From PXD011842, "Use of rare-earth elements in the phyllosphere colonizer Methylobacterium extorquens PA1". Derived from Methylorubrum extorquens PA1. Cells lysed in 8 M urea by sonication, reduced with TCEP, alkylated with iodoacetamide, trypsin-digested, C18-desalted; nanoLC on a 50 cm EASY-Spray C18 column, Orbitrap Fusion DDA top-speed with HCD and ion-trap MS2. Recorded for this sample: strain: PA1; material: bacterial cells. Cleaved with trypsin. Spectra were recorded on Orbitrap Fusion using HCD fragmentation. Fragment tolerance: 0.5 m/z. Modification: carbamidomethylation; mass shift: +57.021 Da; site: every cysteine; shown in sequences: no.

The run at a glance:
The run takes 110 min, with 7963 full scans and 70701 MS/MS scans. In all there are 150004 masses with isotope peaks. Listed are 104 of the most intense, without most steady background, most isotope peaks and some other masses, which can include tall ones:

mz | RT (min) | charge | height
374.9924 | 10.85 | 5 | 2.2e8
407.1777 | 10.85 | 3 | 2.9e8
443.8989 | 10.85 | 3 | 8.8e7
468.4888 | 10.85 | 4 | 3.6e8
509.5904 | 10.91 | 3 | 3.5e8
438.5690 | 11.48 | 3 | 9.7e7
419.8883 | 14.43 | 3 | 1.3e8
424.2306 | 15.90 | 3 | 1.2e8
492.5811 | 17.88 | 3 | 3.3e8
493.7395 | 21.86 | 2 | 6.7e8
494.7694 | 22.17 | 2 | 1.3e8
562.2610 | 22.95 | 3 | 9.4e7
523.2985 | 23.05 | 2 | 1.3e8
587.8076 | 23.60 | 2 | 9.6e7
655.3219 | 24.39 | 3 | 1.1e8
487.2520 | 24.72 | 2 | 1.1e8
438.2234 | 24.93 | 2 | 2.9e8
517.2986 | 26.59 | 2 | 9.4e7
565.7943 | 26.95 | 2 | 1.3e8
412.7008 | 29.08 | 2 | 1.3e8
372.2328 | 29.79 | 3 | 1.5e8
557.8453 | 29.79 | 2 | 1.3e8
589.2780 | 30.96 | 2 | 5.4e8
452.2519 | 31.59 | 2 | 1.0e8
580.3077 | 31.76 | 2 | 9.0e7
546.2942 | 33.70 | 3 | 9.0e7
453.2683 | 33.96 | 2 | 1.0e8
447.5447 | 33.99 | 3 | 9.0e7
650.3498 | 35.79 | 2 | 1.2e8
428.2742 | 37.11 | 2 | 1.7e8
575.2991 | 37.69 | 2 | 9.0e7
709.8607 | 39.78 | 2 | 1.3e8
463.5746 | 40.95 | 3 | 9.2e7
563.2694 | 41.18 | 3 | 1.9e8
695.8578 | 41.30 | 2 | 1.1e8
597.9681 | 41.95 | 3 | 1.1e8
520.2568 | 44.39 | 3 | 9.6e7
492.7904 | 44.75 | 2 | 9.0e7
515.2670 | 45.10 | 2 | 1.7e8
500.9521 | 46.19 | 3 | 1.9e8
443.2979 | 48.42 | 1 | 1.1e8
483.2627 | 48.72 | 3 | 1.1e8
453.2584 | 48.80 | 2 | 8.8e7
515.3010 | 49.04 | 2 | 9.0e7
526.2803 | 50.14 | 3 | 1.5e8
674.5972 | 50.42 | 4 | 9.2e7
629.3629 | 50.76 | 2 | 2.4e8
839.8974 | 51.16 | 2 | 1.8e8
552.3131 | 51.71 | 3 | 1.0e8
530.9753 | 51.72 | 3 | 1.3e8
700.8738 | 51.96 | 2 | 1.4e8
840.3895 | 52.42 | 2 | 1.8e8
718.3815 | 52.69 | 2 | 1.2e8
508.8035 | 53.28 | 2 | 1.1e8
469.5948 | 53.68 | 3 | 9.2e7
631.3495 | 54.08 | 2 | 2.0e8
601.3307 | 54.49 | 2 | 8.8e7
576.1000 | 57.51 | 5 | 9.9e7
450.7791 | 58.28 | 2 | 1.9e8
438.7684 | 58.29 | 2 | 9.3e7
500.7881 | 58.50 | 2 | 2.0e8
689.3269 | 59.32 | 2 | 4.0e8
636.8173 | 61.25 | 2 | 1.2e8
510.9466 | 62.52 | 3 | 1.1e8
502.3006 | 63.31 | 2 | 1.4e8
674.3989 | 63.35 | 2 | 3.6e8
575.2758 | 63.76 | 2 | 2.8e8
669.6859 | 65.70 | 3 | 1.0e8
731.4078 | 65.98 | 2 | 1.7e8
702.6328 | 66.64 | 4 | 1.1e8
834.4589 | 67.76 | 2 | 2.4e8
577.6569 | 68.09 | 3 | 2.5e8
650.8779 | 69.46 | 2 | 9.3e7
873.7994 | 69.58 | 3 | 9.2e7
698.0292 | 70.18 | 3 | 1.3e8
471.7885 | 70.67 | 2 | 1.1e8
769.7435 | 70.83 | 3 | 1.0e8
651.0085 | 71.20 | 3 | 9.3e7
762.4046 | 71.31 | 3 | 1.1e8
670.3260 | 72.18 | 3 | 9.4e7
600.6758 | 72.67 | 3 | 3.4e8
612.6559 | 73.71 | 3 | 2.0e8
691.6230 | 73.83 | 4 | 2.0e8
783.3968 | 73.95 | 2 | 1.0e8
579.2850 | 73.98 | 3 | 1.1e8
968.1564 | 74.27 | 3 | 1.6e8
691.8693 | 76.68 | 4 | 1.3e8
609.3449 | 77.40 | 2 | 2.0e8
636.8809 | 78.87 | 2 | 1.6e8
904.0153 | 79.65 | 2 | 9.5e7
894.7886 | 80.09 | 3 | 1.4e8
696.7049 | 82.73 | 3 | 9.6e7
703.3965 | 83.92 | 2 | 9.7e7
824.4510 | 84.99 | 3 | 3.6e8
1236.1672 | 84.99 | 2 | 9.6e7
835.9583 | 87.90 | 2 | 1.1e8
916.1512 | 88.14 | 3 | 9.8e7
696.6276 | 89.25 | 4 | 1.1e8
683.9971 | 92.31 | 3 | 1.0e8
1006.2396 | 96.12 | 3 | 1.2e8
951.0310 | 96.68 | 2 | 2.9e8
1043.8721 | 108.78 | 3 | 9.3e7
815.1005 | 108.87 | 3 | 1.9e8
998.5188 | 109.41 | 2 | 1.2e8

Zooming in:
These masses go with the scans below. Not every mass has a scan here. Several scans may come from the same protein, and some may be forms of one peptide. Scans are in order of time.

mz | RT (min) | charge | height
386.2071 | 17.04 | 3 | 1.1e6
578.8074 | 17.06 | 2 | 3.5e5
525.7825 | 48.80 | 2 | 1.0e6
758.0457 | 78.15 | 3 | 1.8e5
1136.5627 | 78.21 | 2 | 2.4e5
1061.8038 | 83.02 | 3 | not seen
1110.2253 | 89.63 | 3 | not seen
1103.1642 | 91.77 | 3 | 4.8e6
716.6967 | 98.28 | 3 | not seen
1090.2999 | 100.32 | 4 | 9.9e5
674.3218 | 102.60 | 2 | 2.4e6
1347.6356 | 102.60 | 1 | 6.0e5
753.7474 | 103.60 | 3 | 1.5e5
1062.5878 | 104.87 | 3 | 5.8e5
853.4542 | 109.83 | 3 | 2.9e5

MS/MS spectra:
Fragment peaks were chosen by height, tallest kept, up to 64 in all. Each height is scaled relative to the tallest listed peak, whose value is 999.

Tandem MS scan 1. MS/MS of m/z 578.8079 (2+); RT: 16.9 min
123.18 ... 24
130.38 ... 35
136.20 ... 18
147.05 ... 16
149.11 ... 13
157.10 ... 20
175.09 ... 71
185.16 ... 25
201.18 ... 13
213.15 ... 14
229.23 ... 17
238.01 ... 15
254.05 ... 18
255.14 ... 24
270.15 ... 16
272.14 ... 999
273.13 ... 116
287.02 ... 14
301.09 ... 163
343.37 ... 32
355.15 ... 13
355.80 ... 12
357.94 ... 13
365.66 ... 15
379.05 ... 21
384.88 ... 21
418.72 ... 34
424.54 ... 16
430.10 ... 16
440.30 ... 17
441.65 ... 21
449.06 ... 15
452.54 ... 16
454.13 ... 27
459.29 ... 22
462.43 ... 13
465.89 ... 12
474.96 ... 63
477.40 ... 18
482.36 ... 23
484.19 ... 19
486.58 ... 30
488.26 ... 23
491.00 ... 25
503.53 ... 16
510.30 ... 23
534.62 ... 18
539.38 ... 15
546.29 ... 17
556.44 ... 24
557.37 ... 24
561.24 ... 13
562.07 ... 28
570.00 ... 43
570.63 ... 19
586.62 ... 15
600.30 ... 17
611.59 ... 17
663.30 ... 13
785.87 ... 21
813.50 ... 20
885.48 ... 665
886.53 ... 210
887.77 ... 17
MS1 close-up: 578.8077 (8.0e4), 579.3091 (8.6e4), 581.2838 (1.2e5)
Fragment matches:
* 175.09 = y1 +R
* 272.14 = y2 +P
* 343.37 = y6 2+
* 301.09 = b5 2+
* 885.48 = b8 +LGD
* 255.14 = y2-NH3
* 454.13 = b4-H2O
* 570.00 = precursor-H2O 2+
* 886.53 = b8 isotope
Top candidate: LRDSQLGDPR
Confidence in the match: very strong, 98%
From: AAA+ ATPase domain-containing protein (TK0001_0669, A0A2N9AIX1, Methylorubrum extorquens)

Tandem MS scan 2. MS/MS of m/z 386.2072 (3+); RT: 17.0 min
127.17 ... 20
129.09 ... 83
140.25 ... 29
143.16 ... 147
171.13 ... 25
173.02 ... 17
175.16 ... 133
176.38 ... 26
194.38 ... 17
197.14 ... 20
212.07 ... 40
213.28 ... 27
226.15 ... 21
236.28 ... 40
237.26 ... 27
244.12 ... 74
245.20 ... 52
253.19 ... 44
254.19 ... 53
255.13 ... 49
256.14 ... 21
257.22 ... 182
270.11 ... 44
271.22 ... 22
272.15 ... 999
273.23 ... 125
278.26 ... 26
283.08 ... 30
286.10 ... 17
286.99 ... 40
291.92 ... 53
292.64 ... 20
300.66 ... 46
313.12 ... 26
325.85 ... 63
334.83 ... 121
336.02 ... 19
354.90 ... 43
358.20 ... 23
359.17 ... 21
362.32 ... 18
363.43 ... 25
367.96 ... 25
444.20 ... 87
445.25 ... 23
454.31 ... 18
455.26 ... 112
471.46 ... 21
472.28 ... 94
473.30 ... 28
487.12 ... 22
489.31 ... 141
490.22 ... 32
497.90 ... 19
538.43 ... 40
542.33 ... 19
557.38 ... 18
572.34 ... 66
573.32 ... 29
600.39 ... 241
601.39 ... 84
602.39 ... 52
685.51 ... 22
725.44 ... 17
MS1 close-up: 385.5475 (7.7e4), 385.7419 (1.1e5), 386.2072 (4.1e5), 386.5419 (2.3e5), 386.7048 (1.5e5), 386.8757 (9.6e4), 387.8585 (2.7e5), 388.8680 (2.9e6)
Same neutral mass as scan 1, at another charge and at about the same time. Shared peaks include that scan's b5 2+, y1 and y2.
Fragment matches:
* 175.16 = y1 +R
* 272.15 = y2 +P
* 444.20 = y4 +GD
* 557.38 = y5 +L
* 472.28 = b4
* 600.39 = b5 +Q
* 300.66 = b5 2+
* 254.19 = y2-H2O
* 253.19 = b2-NH3
* 455.26 = b4-NH3
* 445.25 = y4 isotope
* 473.30 = b4 isotope
* 601.39 = b5 isotope
Top candidate: LRDSQLGDPR
Confidence in the match: very strong, 99%
From: AAA+ ATPase domain-containing protein (TK0001_0669, A0A2N9AIX1, Methylorubrum extorquens)

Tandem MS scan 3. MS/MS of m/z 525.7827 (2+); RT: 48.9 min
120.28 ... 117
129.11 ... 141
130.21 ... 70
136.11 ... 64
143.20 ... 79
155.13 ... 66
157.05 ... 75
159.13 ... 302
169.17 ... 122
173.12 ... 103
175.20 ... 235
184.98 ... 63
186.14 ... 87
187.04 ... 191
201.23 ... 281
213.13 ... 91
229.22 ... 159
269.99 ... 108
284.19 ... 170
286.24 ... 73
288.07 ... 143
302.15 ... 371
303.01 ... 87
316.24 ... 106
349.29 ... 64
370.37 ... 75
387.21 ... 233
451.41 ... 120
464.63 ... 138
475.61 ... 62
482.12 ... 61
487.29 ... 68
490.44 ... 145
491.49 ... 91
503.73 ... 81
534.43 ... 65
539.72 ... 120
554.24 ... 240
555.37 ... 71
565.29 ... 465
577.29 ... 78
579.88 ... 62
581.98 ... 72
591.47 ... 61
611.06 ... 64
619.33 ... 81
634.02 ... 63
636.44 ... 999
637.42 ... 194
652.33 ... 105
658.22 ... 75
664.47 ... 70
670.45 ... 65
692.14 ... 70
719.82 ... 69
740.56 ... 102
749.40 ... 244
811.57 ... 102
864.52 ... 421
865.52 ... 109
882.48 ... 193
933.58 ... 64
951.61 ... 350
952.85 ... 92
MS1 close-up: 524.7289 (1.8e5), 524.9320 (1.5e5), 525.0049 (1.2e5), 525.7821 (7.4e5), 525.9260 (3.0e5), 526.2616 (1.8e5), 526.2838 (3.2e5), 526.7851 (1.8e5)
Fragment matches:
* 175.20 = y1 +R
* 288.07 = y2 +I
* 451.41 = y3 +Y
* 565.29 = y4 +N
* 636.44 = y5 +A
* 749.40 = y6 +I
* 864.52 = y7 +D
* 951.61 = y8 +S
* 187.04 = b2 +VS
* 302.15 = b3 +D
* 157.05 = y1-H2O
* 619.33 = y5-NH3
* 933.58 = y8-H2O
* 169.17 = b2-H2O
* 284.19 = b3-H2O
* 159.13 = a2
* 136.11 = imm. Y
* 637.42 = y5 isotope
* 865.52 = y7 isotope
Top candidate: VSDIANYIR
Confidence in the match: very strong, 99%
From: AAA+ ATPase domain-containing protein (TK0001_0669, A0A2N9AIX1, Methylorubrum extorquens)

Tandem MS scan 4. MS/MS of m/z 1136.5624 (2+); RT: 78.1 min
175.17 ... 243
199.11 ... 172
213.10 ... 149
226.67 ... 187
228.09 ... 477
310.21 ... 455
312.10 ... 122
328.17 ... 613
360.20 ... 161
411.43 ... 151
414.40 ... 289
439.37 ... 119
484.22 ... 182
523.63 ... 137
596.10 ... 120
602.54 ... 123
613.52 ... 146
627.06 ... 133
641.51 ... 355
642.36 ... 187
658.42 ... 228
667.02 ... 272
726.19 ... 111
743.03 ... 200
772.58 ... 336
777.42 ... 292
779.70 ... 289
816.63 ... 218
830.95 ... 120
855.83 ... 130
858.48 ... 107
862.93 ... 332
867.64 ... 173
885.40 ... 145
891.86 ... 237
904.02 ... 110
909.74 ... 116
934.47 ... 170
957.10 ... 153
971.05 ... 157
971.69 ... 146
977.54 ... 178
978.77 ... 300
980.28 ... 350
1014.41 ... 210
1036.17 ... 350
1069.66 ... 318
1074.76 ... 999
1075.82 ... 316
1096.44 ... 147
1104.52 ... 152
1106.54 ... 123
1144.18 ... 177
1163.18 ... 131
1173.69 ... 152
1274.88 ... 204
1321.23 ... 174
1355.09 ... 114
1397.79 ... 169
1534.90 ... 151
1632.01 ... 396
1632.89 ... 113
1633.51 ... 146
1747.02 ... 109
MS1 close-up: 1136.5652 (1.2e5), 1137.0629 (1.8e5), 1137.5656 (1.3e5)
Fragment matches:
* 175.17 = y1 +R
* 414.40 = y4 +PAA
* 777.42 = y7 +YEA
* 977.54 = y9 +SI
* 1074.76 = y10 +P
* 1173.69 = y11 +V
* 1274.88 = y12 +T
* 1534.90 = y14 +ME
* 1632.01 = y15 +P
* 816.63 = y15 2+
* 980.28 = y18 2+ +PET
* 411.43 = b4
* 641.51 = b6 +ET
* 613.52 = a6
* 642.36 = b6 isotope
* 1075.82 = y10 isotope
* 1632.89 = y15 isotope
Top candidate: AELPETPMETVPSIYEAPAAR
Confidence in the match: very strong, 99%
From: Phosphoglycerate mutase (TK0001_0671, A0A2N9AIZ5, Methylorubrum extorquens)

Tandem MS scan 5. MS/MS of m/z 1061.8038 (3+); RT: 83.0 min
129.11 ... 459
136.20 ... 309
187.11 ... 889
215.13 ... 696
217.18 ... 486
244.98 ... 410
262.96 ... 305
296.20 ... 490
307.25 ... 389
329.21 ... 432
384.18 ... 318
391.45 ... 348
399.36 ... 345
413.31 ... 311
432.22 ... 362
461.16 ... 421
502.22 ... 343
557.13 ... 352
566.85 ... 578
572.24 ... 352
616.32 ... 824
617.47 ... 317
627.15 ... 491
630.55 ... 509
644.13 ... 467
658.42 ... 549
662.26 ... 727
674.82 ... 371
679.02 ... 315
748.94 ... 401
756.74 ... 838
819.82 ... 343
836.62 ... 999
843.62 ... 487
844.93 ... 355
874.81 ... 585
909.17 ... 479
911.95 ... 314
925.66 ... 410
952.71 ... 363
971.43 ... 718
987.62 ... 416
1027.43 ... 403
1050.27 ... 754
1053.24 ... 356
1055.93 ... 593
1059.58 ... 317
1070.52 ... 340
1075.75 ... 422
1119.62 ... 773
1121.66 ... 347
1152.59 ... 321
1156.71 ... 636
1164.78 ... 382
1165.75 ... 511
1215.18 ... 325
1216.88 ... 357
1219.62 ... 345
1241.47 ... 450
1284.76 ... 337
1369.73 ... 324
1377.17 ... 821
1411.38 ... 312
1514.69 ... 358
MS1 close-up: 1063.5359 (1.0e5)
Fragment matches: none made
Top candidate: no reliable match

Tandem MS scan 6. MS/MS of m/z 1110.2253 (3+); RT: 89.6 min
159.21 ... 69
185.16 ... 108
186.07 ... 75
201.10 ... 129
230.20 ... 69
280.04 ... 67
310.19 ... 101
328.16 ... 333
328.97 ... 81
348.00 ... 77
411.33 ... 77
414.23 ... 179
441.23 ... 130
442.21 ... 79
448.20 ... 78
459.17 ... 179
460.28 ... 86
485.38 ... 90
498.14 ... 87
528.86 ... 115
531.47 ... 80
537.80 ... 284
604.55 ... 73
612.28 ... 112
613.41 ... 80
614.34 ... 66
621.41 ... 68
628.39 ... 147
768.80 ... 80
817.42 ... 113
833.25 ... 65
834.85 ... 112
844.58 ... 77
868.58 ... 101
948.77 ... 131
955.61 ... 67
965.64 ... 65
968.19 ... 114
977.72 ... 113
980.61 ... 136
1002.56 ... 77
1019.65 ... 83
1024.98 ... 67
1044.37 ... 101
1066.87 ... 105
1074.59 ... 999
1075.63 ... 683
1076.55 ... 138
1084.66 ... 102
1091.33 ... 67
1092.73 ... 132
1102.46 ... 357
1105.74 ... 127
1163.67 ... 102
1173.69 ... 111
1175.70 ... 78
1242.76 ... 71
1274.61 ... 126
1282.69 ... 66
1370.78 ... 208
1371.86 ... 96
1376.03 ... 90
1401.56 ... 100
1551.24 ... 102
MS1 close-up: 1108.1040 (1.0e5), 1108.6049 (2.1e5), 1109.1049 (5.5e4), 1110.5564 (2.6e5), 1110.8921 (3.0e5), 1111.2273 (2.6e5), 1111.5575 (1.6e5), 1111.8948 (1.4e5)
Against scan 4, the neutral mass is about 1056.54 Da heavier. Recurring here: scan 4's y4, y9, y10, y11 and y12.
Fragment matches:
* 414.23 = y4
* 485.38 = y5 +A
* 977.72 = y9
* 1074.59 = y10 +P
* 537.80 = y10 2+
* 1173.69 = y11 +V
* 1274.61 = y12 +T
* 230.20 = b2 +TQ
* 1370.78 = b12
* 628.39 = b5-H2O
* 1075.63 = y10 isotope
* 1371.86 = b12 isotope
Top candidate: TQETWAALRAELPETPMETVPSIYEAPAAR
Confidence in the match: strong, 90%
From: Phosphoglycerate mutase (TK0001_0671, A0A2N9AIZ5, Methylorubrum extorquens)

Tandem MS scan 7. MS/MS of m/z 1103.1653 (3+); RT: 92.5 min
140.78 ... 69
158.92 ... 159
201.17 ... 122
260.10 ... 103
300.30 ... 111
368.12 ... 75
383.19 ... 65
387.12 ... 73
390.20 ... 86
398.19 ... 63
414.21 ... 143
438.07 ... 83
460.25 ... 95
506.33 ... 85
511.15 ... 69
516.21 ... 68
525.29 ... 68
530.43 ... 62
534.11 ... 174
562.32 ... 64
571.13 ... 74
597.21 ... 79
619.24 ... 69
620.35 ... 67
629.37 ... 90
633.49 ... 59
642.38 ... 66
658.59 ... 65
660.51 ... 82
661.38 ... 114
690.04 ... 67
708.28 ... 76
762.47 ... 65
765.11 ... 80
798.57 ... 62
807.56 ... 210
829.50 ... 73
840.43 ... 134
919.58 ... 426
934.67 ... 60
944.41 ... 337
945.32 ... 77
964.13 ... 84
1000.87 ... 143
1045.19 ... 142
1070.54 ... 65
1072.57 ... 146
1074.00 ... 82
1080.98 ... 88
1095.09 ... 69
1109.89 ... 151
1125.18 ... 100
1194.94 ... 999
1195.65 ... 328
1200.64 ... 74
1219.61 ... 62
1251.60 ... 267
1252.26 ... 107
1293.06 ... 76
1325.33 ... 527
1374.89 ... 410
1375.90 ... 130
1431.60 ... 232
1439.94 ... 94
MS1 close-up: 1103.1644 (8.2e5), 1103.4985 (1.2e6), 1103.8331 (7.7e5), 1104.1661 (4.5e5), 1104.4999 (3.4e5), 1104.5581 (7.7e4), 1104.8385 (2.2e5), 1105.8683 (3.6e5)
Fragment matches:
* 944.41 = y8
* 530.43 = y9 2+ +D
* 1431.60 = y12 +DKE
* 1000.87 = y18 2+
* 1194.94 = y22 2+
* 158.92 = b2 +TG
* 660.51 = b7
* 807.56 = b8 +F
* 1125.18 = b22 2+
* 414.21 = b5-H2O
* 642.38 = b7-H2O
* 945.32 = y8 isotope
Top candidate: TGDSAEVFIGDESIGVLADDKEDGDDSFTFR
Confidence in the match: strong, 90%
From: DUF3126 family protein (BK022_08640, A0A1S1P720, Methylorubrum extorquens)

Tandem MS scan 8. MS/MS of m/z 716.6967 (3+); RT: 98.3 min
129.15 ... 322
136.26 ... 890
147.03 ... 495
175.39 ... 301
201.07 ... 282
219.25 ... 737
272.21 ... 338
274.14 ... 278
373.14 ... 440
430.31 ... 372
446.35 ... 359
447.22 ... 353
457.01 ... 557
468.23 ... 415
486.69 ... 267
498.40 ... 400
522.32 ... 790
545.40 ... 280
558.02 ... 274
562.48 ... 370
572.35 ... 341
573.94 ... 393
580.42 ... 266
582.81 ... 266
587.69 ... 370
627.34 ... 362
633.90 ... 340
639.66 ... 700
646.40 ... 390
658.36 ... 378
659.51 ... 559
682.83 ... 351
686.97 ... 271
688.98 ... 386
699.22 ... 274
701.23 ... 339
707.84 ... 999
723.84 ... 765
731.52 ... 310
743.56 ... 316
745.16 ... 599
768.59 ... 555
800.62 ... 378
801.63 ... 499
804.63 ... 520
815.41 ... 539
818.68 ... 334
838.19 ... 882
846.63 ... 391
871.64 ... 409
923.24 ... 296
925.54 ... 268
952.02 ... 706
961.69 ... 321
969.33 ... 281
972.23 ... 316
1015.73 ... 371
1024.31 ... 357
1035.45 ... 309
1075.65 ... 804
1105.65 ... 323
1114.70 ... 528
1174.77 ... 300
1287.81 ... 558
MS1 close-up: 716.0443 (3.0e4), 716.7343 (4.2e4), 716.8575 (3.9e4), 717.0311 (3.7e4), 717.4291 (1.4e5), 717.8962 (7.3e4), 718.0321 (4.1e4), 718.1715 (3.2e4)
Fragment matches:
* 430.31 = y4
* 658.36 = y6 +VE
* 800.62 = y8 +AA
* 871.64 = y9 +A
* 1105.65 = y11 +AY
* 804.63 = y16 2+
* 486.69 = b10 2+
* 522.32 = b11 2+ +A
* 1114.70 = b12 +A
* 558.02 = b12 2+
* 639.66 = b13 2+ +Y
* 272.21 = a3
* 136.26 = imm. Y
Top candidate: SPDGALAFVNAAYAAAVEAPSR
Confidence in the match: strong, 90%
From: histidine kinase (KEC54_25500, A0AAX3WGB6, Methylorubrum extorquens)

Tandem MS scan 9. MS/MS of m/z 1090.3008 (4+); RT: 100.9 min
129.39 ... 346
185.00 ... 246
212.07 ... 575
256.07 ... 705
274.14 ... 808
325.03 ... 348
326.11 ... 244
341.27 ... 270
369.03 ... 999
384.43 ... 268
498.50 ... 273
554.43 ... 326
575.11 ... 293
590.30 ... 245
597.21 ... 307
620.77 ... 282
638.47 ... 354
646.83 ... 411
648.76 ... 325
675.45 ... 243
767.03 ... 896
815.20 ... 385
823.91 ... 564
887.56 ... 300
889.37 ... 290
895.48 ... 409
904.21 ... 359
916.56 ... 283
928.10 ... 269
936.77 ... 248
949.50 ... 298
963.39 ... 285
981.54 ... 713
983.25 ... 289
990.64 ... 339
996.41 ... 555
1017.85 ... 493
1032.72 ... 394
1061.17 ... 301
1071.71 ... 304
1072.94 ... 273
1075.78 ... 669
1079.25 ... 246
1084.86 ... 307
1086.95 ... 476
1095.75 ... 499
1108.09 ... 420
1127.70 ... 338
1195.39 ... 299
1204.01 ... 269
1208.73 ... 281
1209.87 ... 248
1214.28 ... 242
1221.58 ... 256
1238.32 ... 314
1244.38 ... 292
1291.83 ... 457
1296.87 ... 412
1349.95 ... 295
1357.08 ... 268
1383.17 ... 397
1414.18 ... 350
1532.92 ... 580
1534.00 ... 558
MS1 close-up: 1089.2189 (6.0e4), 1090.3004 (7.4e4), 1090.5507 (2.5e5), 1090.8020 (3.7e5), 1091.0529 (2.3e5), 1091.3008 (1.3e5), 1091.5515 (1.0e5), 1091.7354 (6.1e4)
Fragment matches: none made
Top candidate: no peptide assigned

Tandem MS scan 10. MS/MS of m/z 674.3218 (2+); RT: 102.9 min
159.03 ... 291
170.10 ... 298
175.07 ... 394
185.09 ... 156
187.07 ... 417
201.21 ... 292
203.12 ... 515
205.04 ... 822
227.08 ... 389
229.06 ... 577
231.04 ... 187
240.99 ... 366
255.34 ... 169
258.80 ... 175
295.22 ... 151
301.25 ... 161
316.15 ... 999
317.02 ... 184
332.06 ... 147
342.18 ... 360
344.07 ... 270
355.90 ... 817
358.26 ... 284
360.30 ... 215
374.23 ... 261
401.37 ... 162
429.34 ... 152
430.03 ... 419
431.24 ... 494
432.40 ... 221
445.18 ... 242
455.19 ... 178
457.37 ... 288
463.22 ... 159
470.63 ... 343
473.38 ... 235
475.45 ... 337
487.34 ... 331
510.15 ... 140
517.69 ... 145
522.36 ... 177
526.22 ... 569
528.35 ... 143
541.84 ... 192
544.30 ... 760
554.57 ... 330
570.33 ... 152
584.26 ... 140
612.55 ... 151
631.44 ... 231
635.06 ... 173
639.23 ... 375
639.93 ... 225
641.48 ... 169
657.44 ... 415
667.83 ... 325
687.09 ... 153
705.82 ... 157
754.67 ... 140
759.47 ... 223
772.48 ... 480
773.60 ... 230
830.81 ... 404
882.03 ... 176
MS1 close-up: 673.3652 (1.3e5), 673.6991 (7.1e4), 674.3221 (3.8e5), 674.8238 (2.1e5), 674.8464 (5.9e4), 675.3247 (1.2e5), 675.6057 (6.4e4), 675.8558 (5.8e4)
Fragment matches:
* 205.04 = y2 +DA
* 463.22 = y4 +EE
* 203.12 = b2 +MA
* 316.15 = b3 +I
* 429.34 = b4 +L
* 544.30 = b5 +D
* 657.44 = b6 +I
* 772.48 = b7 +D
* 445.18 = y4-H2O
* 185.09 = b2-H2O
* 526.22 = b5-H2O
* 175.07 = a2
* 401.37 = a4
* 773.60 = b7 isotope
Top candidate: MAILDIDLEEDA
Confidence in the match: very strong, 99%
From: DUF3126 family protein (BK022_08640, A0A1S1P720, Methylorubrum extorquens)

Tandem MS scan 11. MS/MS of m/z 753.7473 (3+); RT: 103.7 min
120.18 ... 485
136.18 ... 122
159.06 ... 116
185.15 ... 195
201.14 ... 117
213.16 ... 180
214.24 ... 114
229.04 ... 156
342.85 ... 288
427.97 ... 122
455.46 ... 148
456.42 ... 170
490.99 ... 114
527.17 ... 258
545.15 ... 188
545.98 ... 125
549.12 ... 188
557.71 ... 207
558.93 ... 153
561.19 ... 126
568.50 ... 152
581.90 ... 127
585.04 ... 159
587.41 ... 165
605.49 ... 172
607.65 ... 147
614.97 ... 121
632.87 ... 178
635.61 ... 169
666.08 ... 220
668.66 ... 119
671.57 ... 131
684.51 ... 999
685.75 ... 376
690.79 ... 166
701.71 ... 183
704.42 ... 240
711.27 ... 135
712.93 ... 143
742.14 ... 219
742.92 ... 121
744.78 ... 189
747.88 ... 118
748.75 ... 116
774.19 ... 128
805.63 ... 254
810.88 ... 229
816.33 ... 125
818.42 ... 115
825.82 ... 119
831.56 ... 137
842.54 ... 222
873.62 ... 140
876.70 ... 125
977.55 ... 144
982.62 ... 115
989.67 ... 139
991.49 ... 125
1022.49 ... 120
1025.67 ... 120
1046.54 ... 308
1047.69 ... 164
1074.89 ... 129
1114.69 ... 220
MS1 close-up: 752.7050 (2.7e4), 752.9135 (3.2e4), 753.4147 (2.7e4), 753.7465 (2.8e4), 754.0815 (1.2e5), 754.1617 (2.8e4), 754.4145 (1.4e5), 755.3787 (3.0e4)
Fragment matches:
* 587.41 = y5
* 684.51 = y6 +P
* 342.85 = y6 2+
* 989.67 = y9 +FSA
* 1046.54 = y10 +G
* 666.08 = y13 2+ +NAV
* 1114.69 = b10
* 607.65 = b11 2+ +V
* 1025.67 = b9-H2O
* 842.54 = y8 or b7
* 747.88 = precursor-H2O 3+
* 120.18 = imm. F
* 1047.69 = y10 isotope
Top candidate: QILFNLLSNAVGFSAPGQQVR
Confidence in the match: strong, 90%
From: histidine kinase (KEC54_25500, A0AAX3WGB6, Methylorubrum extorquens)

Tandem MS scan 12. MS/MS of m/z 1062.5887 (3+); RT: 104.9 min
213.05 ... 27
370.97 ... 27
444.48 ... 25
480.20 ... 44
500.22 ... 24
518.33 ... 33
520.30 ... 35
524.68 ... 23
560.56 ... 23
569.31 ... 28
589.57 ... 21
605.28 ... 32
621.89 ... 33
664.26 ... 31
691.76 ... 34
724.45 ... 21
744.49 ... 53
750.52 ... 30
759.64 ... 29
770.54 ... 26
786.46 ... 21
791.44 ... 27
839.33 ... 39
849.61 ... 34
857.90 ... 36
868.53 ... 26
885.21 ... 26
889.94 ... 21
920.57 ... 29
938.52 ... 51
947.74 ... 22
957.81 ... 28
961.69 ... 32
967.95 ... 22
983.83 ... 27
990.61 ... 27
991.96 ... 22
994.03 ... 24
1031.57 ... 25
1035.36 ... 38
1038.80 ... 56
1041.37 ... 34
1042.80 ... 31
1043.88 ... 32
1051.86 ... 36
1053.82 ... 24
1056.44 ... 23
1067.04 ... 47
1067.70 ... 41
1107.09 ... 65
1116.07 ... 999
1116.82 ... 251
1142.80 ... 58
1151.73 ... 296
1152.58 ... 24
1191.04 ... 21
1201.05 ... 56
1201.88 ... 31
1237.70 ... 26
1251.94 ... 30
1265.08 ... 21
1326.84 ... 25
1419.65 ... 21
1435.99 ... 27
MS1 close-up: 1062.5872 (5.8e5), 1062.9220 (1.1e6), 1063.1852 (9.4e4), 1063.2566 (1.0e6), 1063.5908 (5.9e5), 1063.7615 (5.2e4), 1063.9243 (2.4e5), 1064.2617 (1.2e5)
Fragment matches:
* 569.31 = y5
* 1435.99 = y13
* 1116.07 = y21 2+
* 786.46 = b7
* 605.28 = b6-H2O
* 938.52 = b9-H2O
Top candidate: FTGTESYVAPPDLTTAVNAAIVLERPLLVK
Confidence in the match: strong, 90%
From: AAA+ ATPase domain-containing protein (TK0001_0669, A0A2N9AIX1, Methylorubrum extorquens)

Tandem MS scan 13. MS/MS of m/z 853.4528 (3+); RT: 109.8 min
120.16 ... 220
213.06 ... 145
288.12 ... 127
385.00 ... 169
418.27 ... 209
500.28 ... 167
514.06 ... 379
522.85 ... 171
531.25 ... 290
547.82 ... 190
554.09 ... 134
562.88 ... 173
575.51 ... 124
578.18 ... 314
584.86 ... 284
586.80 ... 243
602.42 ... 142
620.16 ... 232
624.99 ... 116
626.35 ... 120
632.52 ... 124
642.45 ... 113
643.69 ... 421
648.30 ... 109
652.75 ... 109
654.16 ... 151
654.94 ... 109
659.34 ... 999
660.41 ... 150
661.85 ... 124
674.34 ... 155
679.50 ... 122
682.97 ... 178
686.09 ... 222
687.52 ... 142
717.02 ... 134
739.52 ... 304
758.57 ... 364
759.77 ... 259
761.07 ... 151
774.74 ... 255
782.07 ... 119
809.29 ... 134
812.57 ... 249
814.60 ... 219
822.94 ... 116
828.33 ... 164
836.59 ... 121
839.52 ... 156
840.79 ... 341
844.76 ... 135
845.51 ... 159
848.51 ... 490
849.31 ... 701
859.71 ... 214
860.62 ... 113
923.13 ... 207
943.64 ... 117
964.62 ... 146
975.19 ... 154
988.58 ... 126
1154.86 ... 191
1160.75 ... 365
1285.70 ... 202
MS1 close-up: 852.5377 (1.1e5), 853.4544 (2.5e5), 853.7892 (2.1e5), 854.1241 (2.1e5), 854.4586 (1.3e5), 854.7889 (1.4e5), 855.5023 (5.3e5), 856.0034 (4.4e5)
Fragment matches:
* 418.27 = y3 +NER
* 531.25 = y4 +L
* 602.42 = y5 +A
* 659.34 = y6 +G
* 758.57 = y7 +V
* 859.71 = y8 +T
* 988.58 = y9 +E
* 1160.75 = y11 +GD
* 626.35 = b6
* 739.52 = b7 +I
* 943.64 = b9 +GF
* 1285.70 = b12 +TQL
* 643.69 = b12 2+
* 642.45 = y6-NH3
* 120.16 = imm. F
* 660.41 = y6 isotope
* 860.62 = y8 isotope
Top candidate: SPLTNIIGFTQLLGDETVGALNER
Confidence in the match: very strong, 99%
From: histidine kinase (KEC54_25500, A0AAX3WGB6, Methylorubrum extorquens)

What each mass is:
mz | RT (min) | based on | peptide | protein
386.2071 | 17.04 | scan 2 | LRDSQLGDPR | AAA+ ATPase domain-containing protein (A0A2N9AIX1)
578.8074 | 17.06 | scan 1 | LRDSQLGDPR | AAA+ ATPase domain-containing protein (A0A2N9AIX1)
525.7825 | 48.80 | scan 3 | VSDIANYIR | AAA+ ATPase domain-containing protein (A0A2N9AIX1)
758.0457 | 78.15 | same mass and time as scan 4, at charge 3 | AELPETPMETVPSIYEAPAAR | Phosphoglycerate mutase (A0A2N9AIZ5)
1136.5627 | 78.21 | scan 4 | AELPETPMETVPSIYEAPAAR | Phosphoglycerate mutase (A0A2N9AIZ5)
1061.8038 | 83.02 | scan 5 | unknown | -
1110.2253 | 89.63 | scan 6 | TQETWAALRAELPETPMETVPSIYEAPAAR | Phosphoglycerate mutase (A0A2N9AIZ5)
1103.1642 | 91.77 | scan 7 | TGDSAEVFIGDESIGVLADDKEDGDDSFTFR | DUF3126 family protein (A0A1S1P720)
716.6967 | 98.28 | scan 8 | SPDGALAFVNAAYAAAVEAPSR | histidine kinase (A0AAX3WGB6)
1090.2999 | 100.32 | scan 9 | unknown | -
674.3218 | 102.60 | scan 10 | MAILDIDLEEDA | DUF3126 family protein (A0A1S1P720)
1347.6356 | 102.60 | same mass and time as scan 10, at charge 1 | MAILDIDLEEDA | DUF3126 family protein (A0A1S1P720)
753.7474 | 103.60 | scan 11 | QILFNLLSNAVGFSAPGQQVR | histidine kinase (A0AAX3WGB6)
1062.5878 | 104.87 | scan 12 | FTGTESYVAPPDLTTAVNAAIVLERPLLVK | AAA+ ATPase domain-containing protein (A0A2N9AIX1)
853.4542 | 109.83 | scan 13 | SPLTNIIGFTQLLGDETVGALNER | histidine kinase (A0AAX3WGB6)

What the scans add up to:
- Scans 1, 2, 3 and 12: 3 peptides of AAA+ ATPase domain-containing protein (TK0001_0669, A0A2N9AIX1, Methylorubrum extorquens). These scans cover residues 3-32 and 78-96 of its 283 residues.
- Scans 4 and 6: 2 peptides of Phosphoglycerate mutase (TK0001_0671, A0A2N9AIZ5, Methylorubrum extorquens). These scans cover residues 59-88 of its 176 residues.
- Scans 7 and 10: 2 peptides of DUF3126 family protein (BK022_08640, A0A1S1P720, Methylorubrum extorquens). These scans cover residues 29-71 of its 71 residues.
- Scans 8, 11 and 13: 3 peptides of histidine kinase (KEC54_25500, A0AAX3WGB6, Methylorubrum extorquens). These scans cover residues 244-265, 620-643 and 727-747 of its 842 residues.